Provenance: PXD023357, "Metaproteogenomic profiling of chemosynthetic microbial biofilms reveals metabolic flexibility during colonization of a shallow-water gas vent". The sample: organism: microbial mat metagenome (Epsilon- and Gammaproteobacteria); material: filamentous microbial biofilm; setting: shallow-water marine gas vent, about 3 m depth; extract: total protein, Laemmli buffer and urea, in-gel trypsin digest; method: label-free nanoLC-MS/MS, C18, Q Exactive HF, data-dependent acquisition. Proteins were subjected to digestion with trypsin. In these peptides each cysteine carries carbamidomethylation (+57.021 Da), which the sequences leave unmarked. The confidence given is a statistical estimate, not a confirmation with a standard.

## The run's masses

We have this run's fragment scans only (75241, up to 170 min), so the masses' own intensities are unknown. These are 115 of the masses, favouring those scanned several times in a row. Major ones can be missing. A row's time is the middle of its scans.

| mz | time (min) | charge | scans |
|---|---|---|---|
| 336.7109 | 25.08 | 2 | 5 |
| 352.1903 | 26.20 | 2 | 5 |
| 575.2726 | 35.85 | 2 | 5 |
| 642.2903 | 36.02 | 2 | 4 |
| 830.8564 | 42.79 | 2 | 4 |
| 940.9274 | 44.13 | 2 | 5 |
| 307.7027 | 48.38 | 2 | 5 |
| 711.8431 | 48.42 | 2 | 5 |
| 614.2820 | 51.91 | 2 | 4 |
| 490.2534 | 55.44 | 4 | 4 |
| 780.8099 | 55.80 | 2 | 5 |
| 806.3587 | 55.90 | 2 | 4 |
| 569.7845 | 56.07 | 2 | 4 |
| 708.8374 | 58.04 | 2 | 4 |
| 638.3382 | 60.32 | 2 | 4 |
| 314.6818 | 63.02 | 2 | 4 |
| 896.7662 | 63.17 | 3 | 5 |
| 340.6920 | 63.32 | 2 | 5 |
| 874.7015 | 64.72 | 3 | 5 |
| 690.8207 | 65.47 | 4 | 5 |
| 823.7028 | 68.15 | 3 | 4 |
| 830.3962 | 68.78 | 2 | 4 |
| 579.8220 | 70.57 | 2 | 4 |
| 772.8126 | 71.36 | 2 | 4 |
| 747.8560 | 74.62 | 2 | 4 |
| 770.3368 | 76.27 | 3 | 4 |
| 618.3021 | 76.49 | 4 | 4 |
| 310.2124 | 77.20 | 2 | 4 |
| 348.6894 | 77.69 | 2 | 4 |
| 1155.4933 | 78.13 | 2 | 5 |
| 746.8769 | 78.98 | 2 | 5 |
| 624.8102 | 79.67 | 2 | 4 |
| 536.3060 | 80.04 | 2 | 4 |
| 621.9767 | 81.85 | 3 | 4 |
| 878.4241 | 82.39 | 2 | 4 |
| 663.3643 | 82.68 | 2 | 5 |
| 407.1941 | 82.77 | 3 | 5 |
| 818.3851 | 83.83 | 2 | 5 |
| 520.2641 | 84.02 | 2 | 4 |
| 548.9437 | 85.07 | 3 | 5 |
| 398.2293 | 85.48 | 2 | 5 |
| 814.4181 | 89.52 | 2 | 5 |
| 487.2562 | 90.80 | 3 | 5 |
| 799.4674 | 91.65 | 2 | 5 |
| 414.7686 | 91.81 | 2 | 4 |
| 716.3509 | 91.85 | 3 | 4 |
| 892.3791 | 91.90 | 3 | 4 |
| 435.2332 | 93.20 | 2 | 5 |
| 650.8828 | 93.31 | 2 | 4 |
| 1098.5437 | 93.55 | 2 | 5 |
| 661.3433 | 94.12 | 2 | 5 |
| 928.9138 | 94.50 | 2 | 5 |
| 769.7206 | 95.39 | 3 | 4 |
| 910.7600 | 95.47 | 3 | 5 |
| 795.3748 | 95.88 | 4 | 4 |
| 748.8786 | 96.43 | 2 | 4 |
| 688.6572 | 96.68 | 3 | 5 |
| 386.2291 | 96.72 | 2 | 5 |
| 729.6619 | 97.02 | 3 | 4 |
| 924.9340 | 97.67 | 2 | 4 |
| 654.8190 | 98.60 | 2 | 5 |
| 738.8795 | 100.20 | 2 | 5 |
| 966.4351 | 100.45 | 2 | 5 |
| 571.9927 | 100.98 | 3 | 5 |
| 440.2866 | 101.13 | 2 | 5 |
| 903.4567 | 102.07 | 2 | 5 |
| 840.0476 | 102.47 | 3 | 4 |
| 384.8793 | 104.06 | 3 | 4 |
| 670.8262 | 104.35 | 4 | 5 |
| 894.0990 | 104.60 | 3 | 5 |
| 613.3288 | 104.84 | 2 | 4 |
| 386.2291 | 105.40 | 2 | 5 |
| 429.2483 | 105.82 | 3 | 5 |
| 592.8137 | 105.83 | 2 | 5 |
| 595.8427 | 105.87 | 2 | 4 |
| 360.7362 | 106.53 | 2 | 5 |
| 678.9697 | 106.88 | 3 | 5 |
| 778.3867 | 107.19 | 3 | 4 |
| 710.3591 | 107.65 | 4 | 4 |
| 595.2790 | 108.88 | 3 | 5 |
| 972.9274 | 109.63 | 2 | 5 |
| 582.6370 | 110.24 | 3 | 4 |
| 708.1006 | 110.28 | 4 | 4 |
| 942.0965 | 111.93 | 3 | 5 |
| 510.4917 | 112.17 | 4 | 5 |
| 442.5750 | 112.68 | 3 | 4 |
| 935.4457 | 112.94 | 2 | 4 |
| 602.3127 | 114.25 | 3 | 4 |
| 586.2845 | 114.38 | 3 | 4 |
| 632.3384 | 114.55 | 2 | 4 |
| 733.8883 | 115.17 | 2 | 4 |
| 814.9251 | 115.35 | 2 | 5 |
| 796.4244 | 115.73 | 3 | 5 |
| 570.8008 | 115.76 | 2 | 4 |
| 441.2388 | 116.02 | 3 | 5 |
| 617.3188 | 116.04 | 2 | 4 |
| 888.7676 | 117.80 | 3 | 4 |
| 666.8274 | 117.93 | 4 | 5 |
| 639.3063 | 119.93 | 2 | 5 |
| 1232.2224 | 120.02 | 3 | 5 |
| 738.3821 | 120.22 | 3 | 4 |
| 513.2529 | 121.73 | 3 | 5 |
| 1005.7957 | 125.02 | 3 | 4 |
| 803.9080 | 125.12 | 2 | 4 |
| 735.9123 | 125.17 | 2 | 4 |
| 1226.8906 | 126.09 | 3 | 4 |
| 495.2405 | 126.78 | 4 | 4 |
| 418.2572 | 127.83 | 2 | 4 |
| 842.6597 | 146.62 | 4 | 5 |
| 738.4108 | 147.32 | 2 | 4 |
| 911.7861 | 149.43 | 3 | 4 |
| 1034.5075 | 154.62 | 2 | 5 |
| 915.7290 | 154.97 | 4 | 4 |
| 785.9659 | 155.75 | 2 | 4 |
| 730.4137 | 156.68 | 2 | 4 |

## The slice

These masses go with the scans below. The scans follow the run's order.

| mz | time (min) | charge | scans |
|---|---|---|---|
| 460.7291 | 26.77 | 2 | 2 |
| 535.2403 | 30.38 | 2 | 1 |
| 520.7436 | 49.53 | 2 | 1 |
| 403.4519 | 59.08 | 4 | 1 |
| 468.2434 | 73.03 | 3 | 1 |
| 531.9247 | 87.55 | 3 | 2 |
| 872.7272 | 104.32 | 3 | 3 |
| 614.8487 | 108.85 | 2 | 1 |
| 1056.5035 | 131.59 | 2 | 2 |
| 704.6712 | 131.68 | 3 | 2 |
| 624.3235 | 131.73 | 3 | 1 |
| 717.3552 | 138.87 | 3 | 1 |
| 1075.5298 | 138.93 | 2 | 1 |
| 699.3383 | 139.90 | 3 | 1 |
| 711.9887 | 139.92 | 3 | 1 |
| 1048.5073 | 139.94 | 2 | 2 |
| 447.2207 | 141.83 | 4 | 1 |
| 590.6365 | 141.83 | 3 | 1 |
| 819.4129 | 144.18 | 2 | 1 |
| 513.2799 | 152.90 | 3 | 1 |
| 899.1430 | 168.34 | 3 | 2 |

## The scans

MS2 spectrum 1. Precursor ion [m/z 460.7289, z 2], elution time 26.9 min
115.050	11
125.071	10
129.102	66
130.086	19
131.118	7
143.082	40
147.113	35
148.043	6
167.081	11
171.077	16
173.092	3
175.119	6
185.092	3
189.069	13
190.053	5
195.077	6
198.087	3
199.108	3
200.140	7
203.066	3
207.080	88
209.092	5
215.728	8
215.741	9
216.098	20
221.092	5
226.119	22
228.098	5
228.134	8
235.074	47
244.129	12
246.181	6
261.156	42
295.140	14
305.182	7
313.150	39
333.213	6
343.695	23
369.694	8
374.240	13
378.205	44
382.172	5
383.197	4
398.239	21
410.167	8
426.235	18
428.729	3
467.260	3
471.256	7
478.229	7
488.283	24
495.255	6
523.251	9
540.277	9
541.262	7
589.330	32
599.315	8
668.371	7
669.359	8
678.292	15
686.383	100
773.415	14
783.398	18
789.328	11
Identified fragments: 147.113 y1 +K; 261.156 y2 +N; 374.240 y3 +I; 488.283 y4 +N; 589.330 y5 +T; 686.383 y6 +P; 343.695 y6^2; 773.415 y7 +S; 235.074 b2 +M(ox)S; 129.102 y1-H2O; 130.086 y1-NH3; 244.129 y2-NH3; 471.256 y4-NH3; 668.371 y6-H2O; 669.359 y6-NH3; 378.205 y7-H2O^2; 171.077 b2-CH4SO; 207.080 a2; 428.729 precursor-CH4SO^2; 167.081 internal SP-H2O; 185.092 internal SP; 198.087 internal TN-H2O; 199.108 internal PT; 200.140 internal NI-CO; 216.098 internal TN; 228.134 internal NI; 295.140 internal PTN-H2O; 313.150 internal PTN; 426.235 internal PTNI; 540.277 internal PTNIN
Assignment: M(ox)SPTNINK
Match confidence: 99%

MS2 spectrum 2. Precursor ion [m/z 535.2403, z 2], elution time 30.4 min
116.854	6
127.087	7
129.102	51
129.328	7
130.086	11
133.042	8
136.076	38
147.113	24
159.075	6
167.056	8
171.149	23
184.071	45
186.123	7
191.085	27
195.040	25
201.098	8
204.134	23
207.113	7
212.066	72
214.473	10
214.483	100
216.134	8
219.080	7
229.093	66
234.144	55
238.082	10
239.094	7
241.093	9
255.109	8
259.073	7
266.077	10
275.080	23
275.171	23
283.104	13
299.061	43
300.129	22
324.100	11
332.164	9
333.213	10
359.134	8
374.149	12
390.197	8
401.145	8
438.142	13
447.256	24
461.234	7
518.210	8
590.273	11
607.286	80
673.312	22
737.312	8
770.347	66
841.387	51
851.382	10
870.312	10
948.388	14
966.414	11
Identified fragments: 147.113 y1 +K; 234.144 y2 +S; 333.213 y3 +V; 447.256 y4 +N; 607.286 y5 +C; 770.347 y6 +Y; 841.387 y7 +A; 229.093 b2 +NN; 300.129 b3 +A; 129.102 y1-H2O; 130.086 y1-NH3; 216.134 y2-H2O; 212.066 b2-NH3; 283.104 b3-NH3; 201.098 a2; 275.080 internal CN; 324.100 internal YC; 374.149 internal CNV; 438.142 internal YCN; 133.042 imm(C(cam)); 136.076 imm(Y)
Assignment: NNAYCNVSK
Match confidence: 99%

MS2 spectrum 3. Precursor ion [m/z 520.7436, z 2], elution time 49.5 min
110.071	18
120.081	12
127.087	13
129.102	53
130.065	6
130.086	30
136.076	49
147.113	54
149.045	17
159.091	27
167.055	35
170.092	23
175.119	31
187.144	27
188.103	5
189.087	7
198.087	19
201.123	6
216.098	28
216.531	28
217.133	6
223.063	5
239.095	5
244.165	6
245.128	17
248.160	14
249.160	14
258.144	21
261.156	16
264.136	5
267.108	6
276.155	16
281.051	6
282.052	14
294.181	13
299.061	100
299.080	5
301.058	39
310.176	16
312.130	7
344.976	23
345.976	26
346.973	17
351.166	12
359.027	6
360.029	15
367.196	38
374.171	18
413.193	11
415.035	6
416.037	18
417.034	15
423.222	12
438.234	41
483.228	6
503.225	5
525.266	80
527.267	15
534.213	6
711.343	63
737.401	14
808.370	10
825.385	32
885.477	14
Identified fragments: 147.113 y1 +K; 310.176 y2 +Y; 367.196 y3 +G; 438.234 y4 +A; 525.266 y5 +S; 711.343 y6 +W; 825.385 y7 +N; 413.193 y7^2; 216.098 b3 +GGT; 129.102 y1-H2O; 130.086 y1-NH3; 483.228 y9-H2O^2; 198.087 b3-H2O; 312.130 b4-H2O; 188.103 a3; 136.076 imm(Y); 159.091 imm(W)
Assignment: GGTNWSAGYK
Match confidence: 99%

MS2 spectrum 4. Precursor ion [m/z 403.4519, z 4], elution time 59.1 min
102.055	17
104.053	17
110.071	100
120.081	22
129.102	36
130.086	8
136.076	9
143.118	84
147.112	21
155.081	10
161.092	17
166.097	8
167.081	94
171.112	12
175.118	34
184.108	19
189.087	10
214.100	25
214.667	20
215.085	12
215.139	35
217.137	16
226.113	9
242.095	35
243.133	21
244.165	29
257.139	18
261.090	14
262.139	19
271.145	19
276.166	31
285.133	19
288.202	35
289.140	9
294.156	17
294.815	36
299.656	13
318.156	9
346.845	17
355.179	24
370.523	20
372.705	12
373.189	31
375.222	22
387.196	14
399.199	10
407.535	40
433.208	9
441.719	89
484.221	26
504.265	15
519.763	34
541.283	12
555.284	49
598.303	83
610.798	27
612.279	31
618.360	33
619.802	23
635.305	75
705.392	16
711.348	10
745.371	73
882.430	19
Identified fragments: 175.118 y1 +R; 276.166 y2 +T; 541.283 y4 +HQ; 271.145 y4^2; 598.303 y5 +G; 299.656 y5^2; 745.371 y6 +F; 882.430 y7 +H; 441.719 y7^2; 294.815 y7^3; 519.763 y9^2 +GV; 346.845 y9^3; 555.284 y10^2 +A; 370.523 y10^3; 619.802 y11^2 +E; 373.189 b3 +QML; 387.196 y3-NH3; 262.139 y4-H2O^2; 433.208 y7-NH3^2; 610.798 y11-H2O^2; 242.095 b2-H2O; 355.179 b3-H2O; 484.221 b4-H2O; 612.279 b6-H2O; 711.348 b7-H2O; 215.139 internal LE-CO; 243.133 internal LE; 257.139 internal HF-CO; 285.133 internal HF; 294.156 internal GVH; 102.055 imm(E); 104.053 imm(M); 110.071 imm(H); 120.081 imm(F)
Assignment: QMLEAGVHFGHQTR
Match confidence: 99%

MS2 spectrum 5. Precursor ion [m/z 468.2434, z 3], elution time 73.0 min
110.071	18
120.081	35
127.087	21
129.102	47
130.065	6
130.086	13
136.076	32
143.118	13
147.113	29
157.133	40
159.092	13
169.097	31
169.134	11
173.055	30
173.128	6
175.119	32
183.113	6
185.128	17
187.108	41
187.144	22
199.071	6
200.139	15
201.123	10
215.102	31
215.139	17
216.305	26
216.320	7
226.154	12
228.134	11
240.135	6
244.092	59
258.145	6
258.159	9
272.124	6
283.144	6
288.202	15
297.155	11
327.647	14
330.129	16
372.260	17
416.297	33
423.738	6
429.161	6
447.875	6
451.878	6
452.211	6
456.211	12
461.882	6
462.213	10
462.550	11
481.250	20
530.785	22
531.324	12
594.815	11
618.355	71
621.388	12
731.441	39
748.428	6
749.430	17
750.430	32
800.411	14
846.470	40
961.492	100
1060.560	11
Identified fragments: 175.119 y1 +R; 288.202 y2 +L; 416.297 y3 +K; 531.324 y4 +D; 618.355 y5 +S; 731.441 y6 +I; 846.470 y7 +D; 423.738 y7^2; 961.492 y8 +D; 481.250 y8^2; 1060.560 y9 +V; 530.785 y9^2; 594.815 y11^2 +GA; 215.102 b2 +VD; 272.124 b3 +G; 200.139 y3-NH3^2; 187.108 a2; 228.134 internal GAV; 244.092 internal DGA; 330.129 internal VDD
Assignment: VDGAVDDISDKLR
Match confidence: 99%

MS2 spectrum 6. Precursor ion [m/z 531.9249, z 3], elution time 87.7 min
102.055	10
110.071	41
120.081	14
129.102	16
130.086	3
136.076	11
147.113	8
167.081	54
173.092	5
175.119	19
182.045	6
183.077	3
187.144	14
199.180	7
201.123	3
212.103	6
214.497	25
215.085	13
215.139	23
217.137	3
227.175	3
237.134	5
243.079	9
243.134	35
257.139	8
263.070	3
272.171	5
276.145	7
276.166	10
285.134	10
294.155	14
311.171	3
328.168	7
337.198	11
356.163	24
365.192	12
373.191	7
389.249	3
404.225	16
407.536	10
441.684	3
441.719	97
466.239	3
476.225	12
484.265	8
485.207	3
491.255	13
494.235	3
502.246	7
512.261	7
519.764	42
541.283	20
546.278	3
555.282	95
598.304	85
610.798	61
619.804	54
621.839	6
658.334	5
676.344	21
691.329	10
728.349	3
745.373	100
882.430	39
Against scan 4, the neutral mass is about 17.03 Da lighter. Recurring here: scan 4's y4, y5, y6, y7, y7^2, y9^2, y10^2 and y11^2. Moved by the same mass: scan 4's b3 to 356.163.
Identified fragments: 175.119 y1 +R; 276.166 y2 +T; 404.225 y3 +Q; 541.283 y4 +H; 598.304 y5 +G; 745.373 y6 +F; 373.191 y6^2; 882.430 y7 +H; 441.719 y7^2; 491.255 y8^2 +V; 519.764 y9^2 +G; 555.282 y10^2 +A; 619.804 y11^2 +E; 676.344 y12^2 +L; 243.079 b2 +(pyro)-QM; 356.163 b3 +L; 485.207 b4 +E; 728.349 y6-NH3; 546.278 y10-H2O^2; 610.798 y11-H2O^2; 215.085 a2; 328.168 a3; 215.139 internal LE-CO; 237.134 internal VH; 243.134 internal LE; 257.139 internal HF-CO; 285.134 internal HF; 294.155 internal GVH; 365.192 internal AGVH; 102.055 imm(E); 110.071 imm(H); 120.081 imm(F)
Assignment: (pyro)-QMLEAGVHFGHQTR
Match confidence: 99%

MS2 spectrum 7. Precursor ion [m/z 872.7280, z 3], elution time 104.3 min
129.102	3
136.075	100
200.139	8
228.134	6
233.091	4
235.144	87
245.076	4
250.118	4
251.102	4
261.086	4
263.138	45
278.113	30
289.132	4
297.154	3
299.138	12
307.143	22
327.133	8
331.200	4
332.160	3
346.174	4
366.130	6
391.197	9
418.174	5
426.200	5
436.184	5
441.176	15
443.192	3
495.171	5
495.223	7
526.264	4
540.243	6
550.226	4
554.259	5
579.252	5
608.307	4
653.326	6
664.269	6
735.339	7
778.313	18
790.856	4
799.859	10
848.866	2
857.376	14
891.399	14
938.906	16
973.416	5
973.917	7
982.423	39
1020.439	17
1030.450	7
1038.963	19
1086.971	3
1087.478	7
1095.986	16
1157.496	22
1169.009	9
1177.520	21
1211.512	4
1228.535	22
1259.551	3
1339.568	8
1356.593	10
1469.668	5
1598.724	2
Identified fragments: 307.143 y2 +CK; 436.184 y3 +E; 550.226 y4 +N; 664.269 y5 +N; 778.313 y6 +N; 891.399 y7 +I; 1020.439 y8 +E; 1157.496 y9 +H; 579.252 y9^2; 1228.535 y10 +A; 1356.593 y11 +Q; 1469.668 y12 +L; 735.339 y12^2; 1598.724 y13 +E; 799.859 y13^2; 857.376 y14^2 +D; 938.906 y15^2 +Y; 982.423 y16^2 +S; 1038.963 y17^2 +L; 1095.986 y18^2 +N; 1177.520 y19^2 +Y; 263.138 b2 +VY; 426.200 b3 +Y; 540.243 b4 +N; 653.326 b5 +L; 129.102 y1-H2O; 289.132 y2-H2O; 418.174 y3-H2O; 1211.512 y10-NH3; 1339.568 y11-NH3; 790.856 y13-H2O^2; 848.866 y14-NH3^2; 973.416 y16-H2O^2; 973.917 y16-NH3^2; 1030.450 y17-NH3^2; 1086.971 y18-H2O^2; 1087.478 y18-NH3^2; 1169.009 y19-NH3^2; 235.144 a2; 200.139 internal NL-CO; 228.134 internal NL; 233.091 internal SY-H2O; 245.076 internal DE; 250.118 internal YN-CO; 251.102 internal SY; 278.113 internal YN; 299.138 internal YY-CO; 327.133 internal YY; 366.130 internal SYD; 391.197 internal YNL; 441.176 internal YYN; 495.171 internal SYDE; 554.259 internal YYNL; 136.075 imm(Y)
Assignment: VYYNLSYDELQAHEINNNECK
Match confidence: 99%

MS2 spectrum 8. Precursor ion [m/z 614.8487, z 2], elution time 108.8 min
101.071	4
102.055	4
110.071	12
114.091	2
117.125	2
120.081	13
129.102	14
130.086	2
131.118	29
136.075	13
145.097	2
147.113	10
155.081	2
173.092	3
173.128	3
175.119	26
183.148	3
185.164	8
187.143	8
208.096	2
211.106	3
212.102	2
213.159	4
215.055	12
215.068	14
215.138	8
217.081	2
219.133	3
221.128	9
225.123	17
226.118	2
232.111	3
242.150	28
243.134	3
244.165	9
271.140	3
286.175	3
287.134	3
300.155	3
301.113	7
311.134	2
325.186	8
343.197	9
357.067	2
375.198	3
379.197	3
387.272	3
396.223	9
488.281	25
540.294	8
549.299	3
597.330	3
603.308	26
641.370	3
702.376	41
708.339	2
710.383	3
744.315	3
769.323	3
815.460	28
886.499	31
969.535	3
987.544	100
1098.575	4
Identified fragments: 175.119 y1 +R; 375.198 y3 +AE; 488.281 y4 +L; 603.308 y5 +D; 702.376 y6 +V; 815.460 y7 +L; 886.499 y8 +A; 987.544 y9 +T; 242.150 b2 +LQ; 343.197 b3 +T; 287.134 y2-NH3; 969.535 y9-H2O; 1098.575 y10-NH3; 549.299 y10-H2O^2; 225.123 b2-NH3; 325.186 b3-H2O; 396.223 b4-H2O; 145.097 internal TA-CO; 155.081 internal TA-H2O; 173.092 internal TA; 185.164 internal LV-CO; 213.159 internal LV; 286.175 internal TAL; 300.155 internal DLA; 101.071 imm(Q); 102.055 imm(E)
Assignment: LQTALVDLAER
Match confidence: 99%

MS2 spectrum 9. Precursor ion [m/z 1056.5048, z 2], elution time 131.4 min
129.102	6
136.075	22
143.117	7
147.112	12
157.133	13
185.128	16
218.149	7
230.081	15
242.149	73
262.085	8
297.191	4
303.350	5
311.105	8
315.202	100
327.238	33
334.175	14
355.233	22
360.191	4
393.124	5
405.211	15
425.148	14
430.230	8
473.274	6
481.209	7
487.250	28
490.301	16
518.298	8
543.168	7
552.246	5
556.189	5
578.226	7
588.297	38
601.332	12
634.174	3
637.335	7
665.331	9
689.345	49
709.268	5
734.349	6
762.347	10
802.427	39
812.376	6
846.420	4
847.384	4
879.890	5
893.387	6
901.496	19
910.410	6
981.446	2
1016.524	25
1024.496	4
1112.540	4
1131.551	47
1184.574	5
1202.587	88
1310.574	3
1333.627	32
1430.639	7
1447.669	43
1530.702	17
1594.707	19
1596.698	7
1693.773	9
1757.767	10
Identified fragments: 147.112 y1 +K; 218.149 y2 +A; 315.202 y3 +P; 430.230 y4 +D; 487.250 y5 +G; 588.297 y6 +T; 689.345 y7 +T; 802.427 y8 +L; 901.496 y9 +V; 1016.524 y10 +D; 1131.551 y11 +D; 1202.587 y12 +A; 1333.627 y13 +M; 1447.669 y14 +N; 1594.707 y15 +M(ox); 1757.767 y16 +Y; 185.128 b2 +AL; 242.149 b3 +G; 355.233 b4 +L; 518.298 b5 +Y; 665.331 b6 +M(ox); 910.410 b8 +NM; 981.446 b9 +A; 1310.574 b12 +DDV; 129.102 y1-H2O; 297.191 y3-H2O; 1184.574 y12-H2O; 1430.639 y14-NH3; 1530.702 y15-CH4SO; 1693.773 y16-CH4SO; 601.332 b6-CH4SO; 762.347 b7-NH3; 846.420 b8-CH4SO; 893.387 b8-NH3; 157.133 a2; 327.238 a4; 490.301 a5; 637.335 a6; 1024.496 precursor-CH4SO^2; 262.085 internal M(ox)N; 311.105 internal YM(ox); 334.175 internal GLY; 393.124 internal M(ox)NM; 425.148 internal YM(ox)N; 481.209 internal GLYM(ox); 556.189 internal YM(ox)NM; 136.075 imm(Y)
Assignment: ALGLYM(ox)NMADDVLTTGDPAK
Match confidence: 99%

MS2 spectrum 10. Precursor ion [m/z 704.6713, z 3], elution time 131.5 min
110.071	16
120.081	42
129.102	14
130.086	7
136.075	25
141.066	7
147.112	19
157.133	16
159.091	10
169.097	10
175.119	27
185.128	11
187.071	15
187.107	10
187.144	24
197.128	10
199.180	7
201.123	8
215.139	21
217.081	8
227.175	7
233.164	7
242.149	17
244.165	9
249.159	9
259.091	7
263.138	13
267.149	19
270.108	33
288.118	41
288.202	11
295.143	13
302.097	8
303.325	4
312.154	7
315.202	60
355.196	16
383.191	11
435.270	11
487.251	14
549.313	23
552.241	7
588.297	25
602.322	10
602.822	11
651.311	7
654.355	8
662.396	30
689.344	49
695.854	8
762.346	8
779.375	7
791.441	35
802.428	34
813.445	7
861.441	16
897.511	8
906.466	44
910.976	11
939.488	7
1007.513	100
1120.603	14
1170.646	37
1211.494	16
The same neutral mass as scan 9, at another charge and at about the same time. The peaks in common include scan 9's b2, b3, y1, y3, y5, y6, y7 and y8.
Identified fragments: 147.112 y1 +K; 315.202 y3 +PA; 487.251 y5 +GD; 588.297 y6 +T; 689.344 y7 +T; 802.428 y8 +L; 185.128 b2 +AL; 242.149 b3 +G; 779.375 b7; 1211.494 b11; 129.102 y1-H2O; 130.086 y1-NH3; 201.123 y2-NH3; 762.346 b7-NH3; 157.133 a2; 270.108 internal GDP; 302.097 internal ADD; 136.075 imm(Y)
Assignment: ALGLYM(ox)NMADDVLTTGDPAK
Match confidence: 95%

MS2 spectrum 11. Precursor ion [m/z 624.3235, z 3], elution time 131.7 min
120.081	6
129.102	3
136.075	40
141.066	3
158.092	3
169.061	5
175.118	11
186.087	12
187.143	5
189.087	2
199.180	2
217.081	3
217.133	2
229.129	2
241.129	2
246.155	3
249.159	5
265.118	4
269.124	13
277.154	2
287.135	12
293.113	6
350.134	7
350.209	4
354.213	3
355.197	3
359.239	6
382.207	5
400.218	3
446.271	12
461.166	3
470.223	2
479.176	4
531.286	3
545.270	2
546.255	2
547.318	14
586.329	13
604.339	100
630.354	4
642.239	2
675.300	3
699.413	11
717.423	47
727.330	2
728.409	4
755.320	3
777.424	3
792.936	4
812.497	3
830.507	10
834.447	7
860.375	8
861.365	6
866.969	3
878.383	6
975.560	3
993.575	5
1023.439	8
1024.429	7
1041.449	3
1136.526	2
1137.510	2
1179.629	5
Identified fragments: 175.118 y1 +R; 246.155 y2 +A; 359.239 y3 +I; 446.271 y4 +S; 547.318 y5 +T; 604.339 y6 +G; 717.423 y7 +L; 830.507 y8 +L; 993.575 y9 +Y; 1179.629 y11 +GE; 186.087 b2 +AN; 287.135 b3 +T; 400.218 b4 +I; 878.383 b8; 1041.449 b9 +Y; 229.129 y2-NH3; 586.329 y6-H2O; 699.413 y7-H2O; 350.209 y7-H2O^2; 812.497 y8-H2O; 975.560 y9-H2O; 169.061 b2-NH3; 269.124 b3-H2O; 382.207 b4-H2O; 545.270 b5-H2O; 546.255 b5-NH3; 675.300 b6-NH3; 860.375 b8-H2O; 861.365 b8-NH3; 1023.439 b9-H2O; 1024.429 b9-NH3; 1136.526 b10-H2O; 1137.510 b10-NH3; 158.092 a2; 189.087 internal TS; 249.159 internal IY-CO; 265.118 internal YE-CO; 277.154 internal IY; 293.113 internal YE; 350.134 internal YEG; 479.176 internal YEGE; 136.075 imm(Y)
Assignment: ANTIYEGEYLLGTSIAR
Match confidence: 99%

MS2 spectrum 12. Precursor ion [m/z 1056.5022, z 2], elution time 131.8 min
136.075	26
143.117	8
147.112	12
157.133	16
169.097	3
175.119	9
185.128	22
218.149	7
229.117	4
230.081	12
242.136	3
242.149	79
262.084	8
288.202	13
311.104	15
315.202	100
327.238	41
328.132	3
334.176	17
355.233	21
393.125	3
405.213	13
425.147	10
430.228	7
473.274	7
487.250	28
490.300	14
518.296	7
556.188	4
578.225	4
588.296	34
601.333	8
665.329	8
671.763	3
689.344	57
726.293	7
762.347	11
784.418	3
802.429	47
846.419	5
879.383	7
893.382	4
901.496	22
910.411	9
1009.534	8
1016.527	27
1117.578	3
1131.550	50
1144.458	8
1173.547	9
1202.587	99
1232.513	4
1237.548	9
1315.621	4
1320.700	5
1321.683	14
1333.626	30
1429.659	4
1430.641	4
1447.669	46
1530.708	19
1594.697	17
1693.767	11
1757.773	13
The same neutral mass as scan 10, at another charge and at about the same time. Shared peaks include that scan's b2, b3, y1, y3, y5, y6, y7 and y8.
Identified fragments: 147.112 y1 +K; 218.149 y2 +A; 315.202 y3 +P; 430.228 y4 +D; 487.250 y5 +G; 588.296 y6 +T; 689.344 y7 +T; 802.429 y8 +L; 901.496 y9 +V; 1016.527 y10 +D; 1131.550 y11 +D; 1202.587 y12 +A; 1333.626 y13 +M; 1447.669 y14 +N; 1594.697 y15 +M(ox); 1757.773 y16 +Y; 879.383 y16^2; 185.128 b2 +AL; 242.149 b3 +G; 355.233 b4 +L; 518.296 b5 +Y; 665.329 b6 +M(ox); 910.411 b8 +NM; 784.418 y8-H2O; 1315.621 y13-H2O; 1429.659 y14-H2O; 1430.641 y14-NH3; 1530.708 y15-CH4SO; 1693.767 y16-CH4SO; 601.333 b6-CH4SO; 762.347 b7-NH3; 846.419 b8-CH4SO; 893.382 b8-NH3; 157.133 a2; 327.238 a4; 490.300 a5; 169.097 internal PA; 262.084 internal M(ox)N; 311.104 internal YM(ox); 334.176 internal GLY; 393.125 internal M(ox)NM; 425.147 internal YM(ox)N; 556.188 internal YM(ox)NM; 136.075 imm(Y)
Assignment: ALGLYM(ox)NMADDVLTTGDPAK
Match confidence: 99%

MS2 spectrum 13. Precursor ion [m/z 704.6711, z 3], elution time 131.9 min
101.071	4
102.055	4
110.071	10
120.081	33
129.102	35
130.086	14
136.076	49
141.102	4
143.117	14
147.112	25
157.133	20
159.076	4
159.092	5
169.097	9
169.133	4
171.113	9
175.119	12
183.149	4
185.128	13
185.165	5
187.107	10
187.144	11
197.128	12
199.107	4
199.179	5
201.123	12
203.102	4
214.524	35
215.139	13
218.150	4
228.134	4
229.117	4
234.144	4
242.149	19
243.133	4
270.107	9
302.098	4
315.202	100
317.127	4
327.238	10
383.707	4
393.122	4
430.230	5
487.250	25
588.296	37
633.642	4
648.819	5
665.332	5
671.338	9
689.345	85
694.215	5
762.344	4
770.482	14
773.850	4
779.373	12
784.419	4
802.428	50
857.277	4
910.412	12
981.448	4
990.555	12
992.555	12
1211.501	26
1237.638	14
The same precursor as scan 10 and at about the same time. Recurring here: scan 10's b7, b11, y1, y3, y5, y6, y7 and y8.
Identified fragments: 147.112 y1 +K; 218.150 y2 +A; 315.202 y3 +P; 430.230 y4 +D; 487.250 y5 +G; 588.296 y6 +T; 689.345 y7 +T; 802.428 y8 +L; 185.128 b2 +AL; 242.149 b3 +G; 665.332 b6 +LYM(ox); 779.373 b7 +N; 910.412 b8 +M; 981.448 b9 +A; 1211.501 b11 +DD; 129.102 y1-H2O; 130.086 y1-NH3; 201.123 y2-NH3; 671.338 y7-H2O; 784.419 y8-H2O; 762.344 b7-NH3; 157.133 a2; 141.102 internal PA-CO; 143.117 internal LG-CO; 159.076 internal TG; 169.097 internal PA; 171.113 internal LG; 187.144 internal LT-CO; 197.128 internal LT-H2O; 203.102 internal TT; 215.139 internal LT; 270.107 internal GDP; 302.098 internal ADD; 317.127 internal NMA; 393.122 internal M(ox)NM; 136.076 imm(Y)
Assignment: ALGLYM(ox)NMADDVLTTGDPAK
Match confidence: 99%

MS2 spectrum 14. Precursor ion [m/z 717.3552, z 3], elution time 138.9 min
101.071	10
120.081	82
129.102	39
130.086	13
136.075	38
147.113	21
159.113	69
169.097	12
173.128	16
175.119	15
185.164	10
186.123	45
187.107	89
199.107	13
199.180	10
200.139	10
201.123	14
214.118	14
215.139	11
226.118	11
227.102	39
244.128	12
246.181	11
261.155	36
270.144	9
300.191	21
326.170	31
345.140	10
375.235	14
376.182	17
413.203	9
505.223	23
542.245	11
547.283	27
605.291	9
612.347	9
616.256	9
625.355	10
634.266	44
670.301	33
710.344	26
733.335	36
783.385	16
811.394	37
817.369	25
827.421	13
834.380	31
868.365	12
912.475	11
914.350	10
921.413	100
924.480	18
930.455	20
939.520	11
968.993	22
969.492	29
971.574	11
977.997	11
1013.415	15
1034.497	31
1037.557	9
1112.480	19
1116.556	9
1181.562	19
Identified fragments: 147.113 y1 +K; 261.155 y2 +N; 376.182 y3 +D; 505.223 y4 +E; 634.266 y5 +E; 733.335 y6 +V; 834.380 y7 +T; 921.413 y8 +S; 1034.497 y9 +I; 1181.562 y10 +F; 187.107 b2 +SV; 300.191 b3 +L; 625.355 b6 +PEV; 969.492 b9 +SEQ; 1116.556 b10 +F; 129.102 y1-H2O; 130.086 y1-NH3; 244.128 y2-NH3; 616.256 y5-H2O; 169.097 b2-H2O; 159.113 a2; 173.128 internal IS-CO; 199.107 internal PE-CO; 201.123 internal IS; 227.102 internal PE; 326.170 internal PEV; 345.140 internal SEQ; 413.203 internal PEVS; 542.245 internal PEVSE; 670.301 internal PEVSEQ; 101.071 imm(Q); 120.081 imm(F)
Assignment: SVLPEVSEQFISTVEEDNK
Match confidence: 99%

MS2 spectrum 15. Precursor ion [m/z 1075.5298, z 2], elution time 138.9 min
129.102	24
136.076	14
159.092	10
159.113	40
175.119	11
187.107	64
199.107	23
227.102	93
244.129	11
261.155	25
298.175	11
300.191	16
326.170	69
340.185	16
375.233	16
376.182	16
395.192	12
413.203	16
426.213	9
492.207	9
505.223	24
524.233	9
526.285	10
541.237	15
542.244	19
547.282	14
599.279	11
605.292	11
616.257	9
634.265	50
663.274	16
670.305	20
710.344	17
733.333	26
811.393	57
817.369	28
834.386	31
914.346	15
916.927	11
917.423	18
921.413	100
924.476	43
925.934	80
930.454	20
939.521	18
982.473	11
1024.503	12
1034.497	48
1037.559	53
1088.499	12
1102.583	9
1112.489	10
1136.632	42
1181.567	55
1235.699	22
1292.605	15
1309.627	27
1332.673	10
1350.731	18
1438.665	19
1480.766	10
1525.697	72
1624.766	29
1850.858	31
The same neutral mass as scan 14, at another charge and at about the same time. Shared peaks include scan 14's y3, y4, y5, y6, y7, y8, y9 and y10.
Identified fragments: 261.155 y2 +NK; 376.182 y3 +D; 505.223 y4 +E; 634.265 y5 +E; 733.333 y6 +V; 834.386 y7 +T; 921.413 y8 +S; 1034.497 y9 +I; 1181.567 y10 +F; 1309.627 y11 +Q; 1438.665 y12 +E; 1525.697 y13 +S; 1624.766 y14 +V; 1850.858 y16 +PE; 925.934 y16^2; 982.473 y17^2 +L; 187.107 b2 +SV; 300.191 b3 +L; 526.285 b5 +PE; 129.102 y1-H2O; 244.129 y2-NH3; 616.257 y5-H2O; 1292.605 y11-NH3; 916.927 y16-H2O^2; 917.423 y16-NH3^2; 159.113 a2; 199.107 internal PE-CO; 227.102 internal PE; 326.170 internal PEV; 340.185 internal LPE; 413.203 internal PEVS; 492.207 internal SEQF; 542.244 internal PEVSE; 670.305 internal PEVSEQ
Assignment: SVLPEVSEQFISTVEEDNK
Match confidence: 99%

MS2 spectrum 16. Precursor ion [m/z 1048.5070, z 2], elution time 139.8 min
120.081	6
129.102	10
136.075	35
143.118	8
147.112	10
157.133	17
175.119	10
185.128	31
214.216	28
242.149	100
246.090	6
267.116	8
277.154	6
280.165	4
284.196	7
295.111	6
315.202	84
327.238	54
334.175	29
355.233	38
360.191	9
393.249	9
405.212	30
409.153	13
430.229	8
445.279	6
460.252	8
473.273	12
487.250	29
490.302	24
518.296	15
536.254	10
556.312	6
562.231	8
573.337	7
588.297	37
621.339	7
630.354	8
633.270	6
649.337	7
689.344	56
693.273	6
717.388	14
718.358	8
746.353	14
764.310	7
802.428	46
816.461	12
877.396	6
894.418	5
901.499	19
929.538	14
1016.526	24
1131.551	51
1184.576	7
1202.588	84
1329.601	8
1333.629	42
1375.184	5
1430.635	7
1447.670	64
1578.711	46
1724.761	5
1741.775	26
Relative to scan 12, this peptide measures about 15.99 Da lighter. The peaks in common include scan 12's y7, y8, y9, y10, y11, y12, y13 and y14. Moved by the same mass: scan 12's b6 to 649.337, b8 to 894.418, y15 to 1578.711, y16 to 1741.775.
Identified fragments: 147.112 y1 +K; 315.202 y3 +PA; 430.229 y4 +D; 487.250 y5 +G; 588.297 y6 +T; 689.344 y7 +T; 802.428 y8 +L; 901.499 y9 +V; 1016.526 y10 +D; 1131.551 y11 +D; 1202.588 y12 +A; 1333.629 y13 +M; 1447.670 y14 +N; 1578.711 y15 +M; 1741.775 y16 +Y; 185.128 b2 +AL; 242.149 b3 +G; 355.233 b4 +L; 518.296 b5 +Y; 649.337 b6 +M; 894.418 b8 +NM; 129.102 y1-H2O; 1184.576 y12-H2O; 1430.635 y14-NH3; 1724.761 y16-NH3; 746.353 b7-NH3; 877.396 b8-NH3; 157.133 a2; 327.238 a4; 490.302 a5; 621.339 a6; 246.090 internal MN; 267.116 internal YM-CO; 277.154 internal LY; 284.196 internal LGL; 295.111 internal YM; 334.175 internal GLY; 409.153 internal YMN; 136.075 imm(Y)
Assignment: ALGLYMNMADDVLTTGDPAK
Match confidence: 99%

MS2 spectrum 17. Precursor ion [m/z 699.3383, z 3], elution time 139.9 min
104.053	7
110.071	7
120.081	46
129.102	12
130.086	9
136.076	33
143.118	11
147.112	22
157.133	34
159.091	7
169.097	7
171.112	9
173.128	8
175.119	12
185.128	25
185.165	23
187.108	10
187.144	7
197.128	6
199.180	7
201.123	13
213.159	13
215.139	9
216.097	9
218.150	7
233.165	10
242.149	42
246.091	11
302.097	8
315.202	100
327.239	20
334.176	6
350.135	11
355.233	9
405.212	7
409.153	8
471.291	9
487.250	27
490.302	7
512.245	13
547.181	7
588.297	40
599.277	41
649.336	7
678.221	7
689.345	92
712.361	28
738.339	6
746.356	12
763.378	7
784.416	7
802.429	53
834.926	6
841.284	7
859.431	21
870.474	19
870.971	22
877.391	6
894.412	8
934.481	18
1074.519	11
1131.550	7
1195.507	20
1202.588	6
Same neutral mass as scan 16, in a different charge state and at about the same time. Shared peaks include scan 16's y1, y3, y5, y6, y7, y8, y11 and y12.
Identified fragments: 147.112 y1 +K; 218.150 y2 +A; 315.202 y3 +P; 487.250 y5 +GD; 588.297 y6 +T; 689.345 y7 +T; 802.429 y8 +L; 1131.550 y11 +DDV; 1202.588 y12 +A; 185.128 b2 +AL; 242.149 b3 +G; 355.233 b4 +L; 649.336 b6 +YM; 763.378 b7 +N; 894.412 b8 +M; 1195.507 b11 +ADD; 129.102 y1-H2O; 130.086 y1-NH3; 201.123 y2-NH3; 784.416 y8-H2O; 746.356 b7-NH3; 877.391 b8-NH3; 157.133 a2; 327.239 a4; 143.118 internal LG-CO; 169.097 internal PA; 171.112 internal LG; 185.165 internal VL-CO; 187.144 internal LT-CO; 197.128 internal LT-H2O; 213.159 internal VL; 215.139 internal LT; 246.091 internal MN; 302.097 internal ADD; 334.176 internal GLY; 409.153 internal YMN; 104.053 imm(M); 136.076 imm(Y)
Assignment: ALGLYMNMADDVLTTGDPAK
Match confidence: 99%

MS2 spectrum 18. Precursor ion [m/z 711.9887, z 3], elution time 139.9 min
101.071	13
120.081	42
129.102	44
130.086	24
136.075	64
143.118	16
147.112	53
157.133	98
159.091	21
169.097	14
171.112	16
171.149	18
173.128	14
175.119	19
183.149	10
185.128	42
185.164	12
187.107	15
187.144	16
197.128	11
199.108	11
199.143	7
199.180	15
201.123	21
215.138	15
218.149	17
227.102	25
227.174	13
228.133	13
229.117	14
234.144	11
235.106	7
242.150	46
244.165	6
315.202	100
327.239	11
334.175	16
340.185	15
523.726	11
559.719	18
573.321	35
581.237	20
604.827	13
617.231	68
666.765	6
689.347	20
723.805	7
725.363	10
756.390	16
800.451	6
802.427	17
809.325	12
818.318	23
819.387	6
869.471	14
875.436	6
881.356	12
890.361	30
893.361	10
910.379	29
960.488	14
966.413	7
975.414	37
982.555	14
Identified fragments: 147.112 y1 +K; 218.149 y2 +A; 315.202 y3 +P; 689.347 y7; 802.427 y8 +L; 890.361 y16^2; 975.414 y18^2 +GL; 185.128 b2 +AL; 242.150 b3 +G; 129.102 y1-H2O; 130.086 y1-NH3; 201.123 y2-NH3; 881.356 y16-H2O^2; 966.413 y18-H2O^2; 157.133 a2; 143.118 internal LG-CO; 169.097 internal PA; 171.112 internal LG; 187.144 internal LT-CO; 197.128 internal LT-H2O; 215.138 internal LT; 334.175 internal GLY; 136.075 imm(Y)
Assignment: ALGLYMNMADDVLTTGDPAK with a calcium ion in place of two protons (+37.947 Da) (unlocalised)
Match confidence: 40%

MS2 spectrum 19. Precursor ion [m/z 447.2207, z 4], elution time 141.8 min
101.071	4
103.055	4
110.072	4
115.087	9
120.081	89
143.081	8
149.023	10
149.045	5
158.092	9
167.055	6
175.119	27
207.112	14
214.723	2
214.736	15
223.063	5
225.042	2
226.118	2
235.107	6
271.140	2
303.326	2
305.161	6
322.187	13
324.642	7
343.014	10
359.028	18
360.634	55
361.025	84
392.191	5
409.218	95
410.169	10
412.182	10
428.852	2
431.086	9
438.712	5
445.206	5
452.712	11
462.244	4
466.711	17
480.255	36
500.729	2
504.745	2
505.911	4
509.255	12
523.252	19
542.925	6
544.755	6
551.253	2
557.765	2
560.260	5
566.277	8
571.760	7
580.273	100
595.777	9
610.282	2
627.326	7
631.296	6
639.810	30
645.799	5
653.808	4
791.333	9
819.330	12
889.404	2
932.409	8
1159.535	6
Identified fragments: 175.119 y1 +R; 322.187 y2 +F; 409.218 y3 +S; 480.255 y4 +A; 627.326 y5 +F; 143.081 b2 +AA; 271.140 b3 +Q; 819.330 b8; 932.409 b9 +L; 1159.535 b11 +LN; 158.092 y1-NH3; 305.161 y2-NH3; 392.191 y3-NH3; 462.244 y4-H2O; 115.087 a2; 791.333 a8; 101.071 imm(Q); 120.081 imm(F)
Assignment: AAQPQADVLLNFASFR and a calcium ion in place of two protons (+37.947 Da), position not fixed by the fragments
Match confidence: 90%

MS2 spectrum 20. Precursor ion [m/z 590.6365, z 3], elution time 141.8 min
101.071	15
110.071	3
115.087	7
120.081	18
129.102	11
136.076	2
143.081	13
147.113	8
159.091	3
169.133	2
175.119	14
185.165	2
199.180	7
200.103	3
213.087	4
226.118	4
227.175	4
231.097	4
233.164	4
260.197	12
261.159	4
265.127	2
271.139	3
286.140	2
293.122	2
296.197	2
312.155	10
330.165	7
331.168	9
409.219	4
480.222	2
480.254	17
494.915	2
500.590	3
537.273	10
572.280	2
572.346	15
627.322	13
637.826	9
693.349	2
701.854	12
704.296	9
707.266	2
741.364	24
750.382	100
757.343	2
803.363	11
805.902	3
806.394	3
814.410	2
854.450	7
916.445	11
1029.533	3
Against scan 19, this peptide measures about 15.97 Da lighter. The peaks in common include that scan's b2, b3, y1, y3, y4 and y5. Moved by the same mass: scan 19's b8 to 803.363, b9 to 916.445.
Identified fragments: 175.119 y1 +R; 409.219 y3 +SF; 480.254 y4 +A; 627.322 y5 +F; 741.364 y6 +N; 854.450 y7 +L; 637.826 y11^2; 701.854 y12^2 +Q; 750.382 y13^2 +P; 500.590 y13^3; 814.410 y14^2 +Q; 143.081 b2 +AA; 271.139 b3 +Q; 704.296 b7; 803.363 b8 +V; 916.445 b9 +L; 1029.533 b10 +L; 693.349 y12-NH3^2; 805.902 y14-NH3^2; 115.087 a2; 199.180 internal LL-CO; 200.103 internal AQ; 226.118 internal QP; 227.175 internal LL; 101.071 imm(Q); 120.081 imm(F)
Assignment: AAQPQADVLLNFASFR with a sodium ion in place of a proton (+21.982 Da) (unlocalised)
Match confidence: 90%

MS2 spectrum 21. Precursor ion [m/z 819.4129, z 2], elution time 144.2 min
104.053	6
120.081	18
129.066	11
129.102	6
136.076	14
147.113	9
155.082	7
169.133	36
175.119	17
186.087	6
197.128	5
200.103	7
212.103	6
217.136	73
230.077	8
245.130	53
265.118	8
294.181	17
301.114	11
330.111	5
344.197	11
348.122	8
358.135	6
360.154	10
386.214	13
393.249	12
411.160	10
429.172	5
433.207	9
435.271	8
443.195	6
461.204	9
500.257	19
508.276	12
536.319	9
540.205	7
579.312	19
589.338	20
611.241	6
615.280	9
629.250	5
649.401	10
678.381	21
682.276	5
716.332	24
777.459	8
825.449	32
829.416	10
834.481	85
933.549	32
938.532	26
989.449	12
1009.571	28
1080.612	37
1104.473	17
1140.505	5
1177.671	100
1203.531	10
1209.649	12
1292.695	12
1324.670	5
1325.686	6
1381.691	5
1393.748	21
Identified fragments: 147.113 y1 +K; 294.181 y2 +F; 393.249 y3 +V; 508.276 y4 +D; 579.312 y5 +A; 678.381 y6 +V; 825.449 y7 +F; 938.532 y8 +L; 1009.571 y9 +A; 1080.612 y10 +A; 1209.649 y11 +E; 1324.670 y12 +D; 1381.691 y13 +G; 129.066 b2 +AG; 200.103 b3 +A; 429.172 b6 +GGD; 629.250 b8 +EA; 129.102 y1-H2O; 411.160 b6-H2O; 540.205 b7-H2O; 611.241 b8-H2O; 682.276 b9-H2O; 186.087 internal GAG; 230.077 internal GGD; 301.114 internal AGGD; 433.207 internal FVAD; 120.081 imm(F)
Assignment: AGAGGDEAALFVADVFK
Match confidence: 99%
Probable co-eluting peptide: IMTDPFVGQLTFIR (2+, m/z 819.44): 175.119 y1; 245.130 b2; 435.271 y3; 461.204 b4; 536.319 y4; 649.401 y5; 777.459 y6; 834.481 y7; 933.549 y8; 1177.671 y10; 1292.695 y11; 1393.748 y12

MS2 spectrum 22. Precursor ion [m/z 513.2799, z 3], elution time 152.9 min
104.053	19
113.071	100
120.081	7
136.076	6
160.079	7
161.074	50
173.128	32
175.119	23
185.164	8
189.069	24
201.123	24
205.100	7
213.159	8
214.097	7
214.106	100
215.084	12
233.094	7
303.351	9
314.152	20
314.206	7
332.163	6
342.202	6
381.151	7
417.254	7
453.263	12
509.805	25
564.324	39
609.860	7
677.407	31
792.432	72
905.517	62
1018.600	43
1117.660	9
Identified fragments: 175.119 y1 +R; 417.254 y3 +NK; 564.324 y4 +F; 677.407 y5 +I; 792.432 y6 +D; 905.517 y7 +L; 453.263 y7^2; 1018.600 y8 +L; 509.805 y8^2; 1117.660 y9 +V; 609.860 y10^2 +T; 189.069 b2 +GM; 161.074 a2; 173.128 internal TV-CO; 185.164 internal VL-CO; 201.123 internal TV; 205.100 internal MT-CO; 213.159 internal VL; 215.084 internal MT-H2O; 233.094 internal MT; 314.152 internal MTV-H2O; 314.206 internal TVL; 332.163 internal MTV; 342.202 internal LLD; 104.053 imm(M); 120.081 imm(F)
Assignment: GMMTVLLDIFNKR
Match confidence: 99%

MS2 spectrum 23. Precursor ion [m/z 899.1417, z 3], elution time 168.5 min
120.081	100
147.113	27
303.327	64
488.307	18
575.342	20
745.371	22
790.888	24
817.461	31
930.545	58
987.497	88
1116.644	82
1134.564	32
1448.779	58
Identified fragments: 147.113 y1 +K; 488.307 y4 +ELV; 575.342 y5 +S; 817.461 y7 +EL; 930.545 y8 +L; 1116.644 y10 +SV; 1448.779 y13 +SNM; 745.371 b7; 987.497 b9 +LE; 1134.564 b10 +F; 120.081 imm(F)
Assignment: ATTKEDVLEFISNMSVLELSELVK
Match confidence: 90%

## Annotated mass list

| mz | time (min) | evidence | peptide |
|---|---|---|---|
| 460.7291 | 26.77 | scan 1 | M(ox)SPTNINK |
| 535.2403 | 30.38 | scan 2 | NNAYCNVSK |
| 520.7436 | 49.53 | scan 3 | GGTNWSAGYK |
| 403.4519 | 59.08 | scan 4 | QMLEAGVHFGHQTR |
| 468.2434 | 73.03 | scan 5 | VDGAVDDISDKLR |
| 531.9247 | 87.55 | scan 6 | (pyro)-QMLEAGVHFGHQTR |
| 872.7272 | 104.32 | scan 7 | VYYNLSYDELQAHEINNNECK |
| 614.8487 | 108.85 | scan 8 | LQTALVDLAER |
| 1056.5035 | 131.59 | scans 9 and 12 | ALGLYM(ox)NMADDVLTTGDPAK |
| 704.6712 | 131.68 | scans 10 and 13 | ALGLYM(ox)NMADDVLTTGDPAK |
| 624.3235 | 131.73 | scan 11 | ANTIYEGEYLLGTSIAR |
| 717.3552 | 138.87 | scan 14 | SVLPEVSEQFISTVEEDNK |
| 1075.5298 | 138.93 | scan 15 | SVLPEVSEQFISTVEEDNK |
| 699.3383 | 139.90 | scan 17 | ALGLYMNMADDVLTTGDPAK |
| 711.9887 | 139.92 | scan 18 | ALGLYMNMADDVLTTGDPAK with a calcium ion in place of two protons (+37.947 Da) (unlocalised) (only a guess) |
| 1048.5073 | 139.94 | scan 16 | ALGLYMNMADDVLTTGDPAK |
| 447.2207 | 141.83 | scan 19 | AAQPQADVLLNFASFR with a calcium ion in place of two protons (+37.947 Da) (unlocalised) |
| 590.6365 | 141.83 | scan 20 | AAQPQADVLLNFASFR, carrying a sodium ion in place of a proton (+21.982 Da) at an undetermined site |
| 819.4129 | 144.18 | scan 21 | AGAGGDEAALFVADVFK |
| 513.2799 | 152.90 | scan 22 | GMMTVLLDIFNKR |
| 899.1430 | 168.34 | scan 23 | ATTKEDVLEFISNMSVLELSELVK |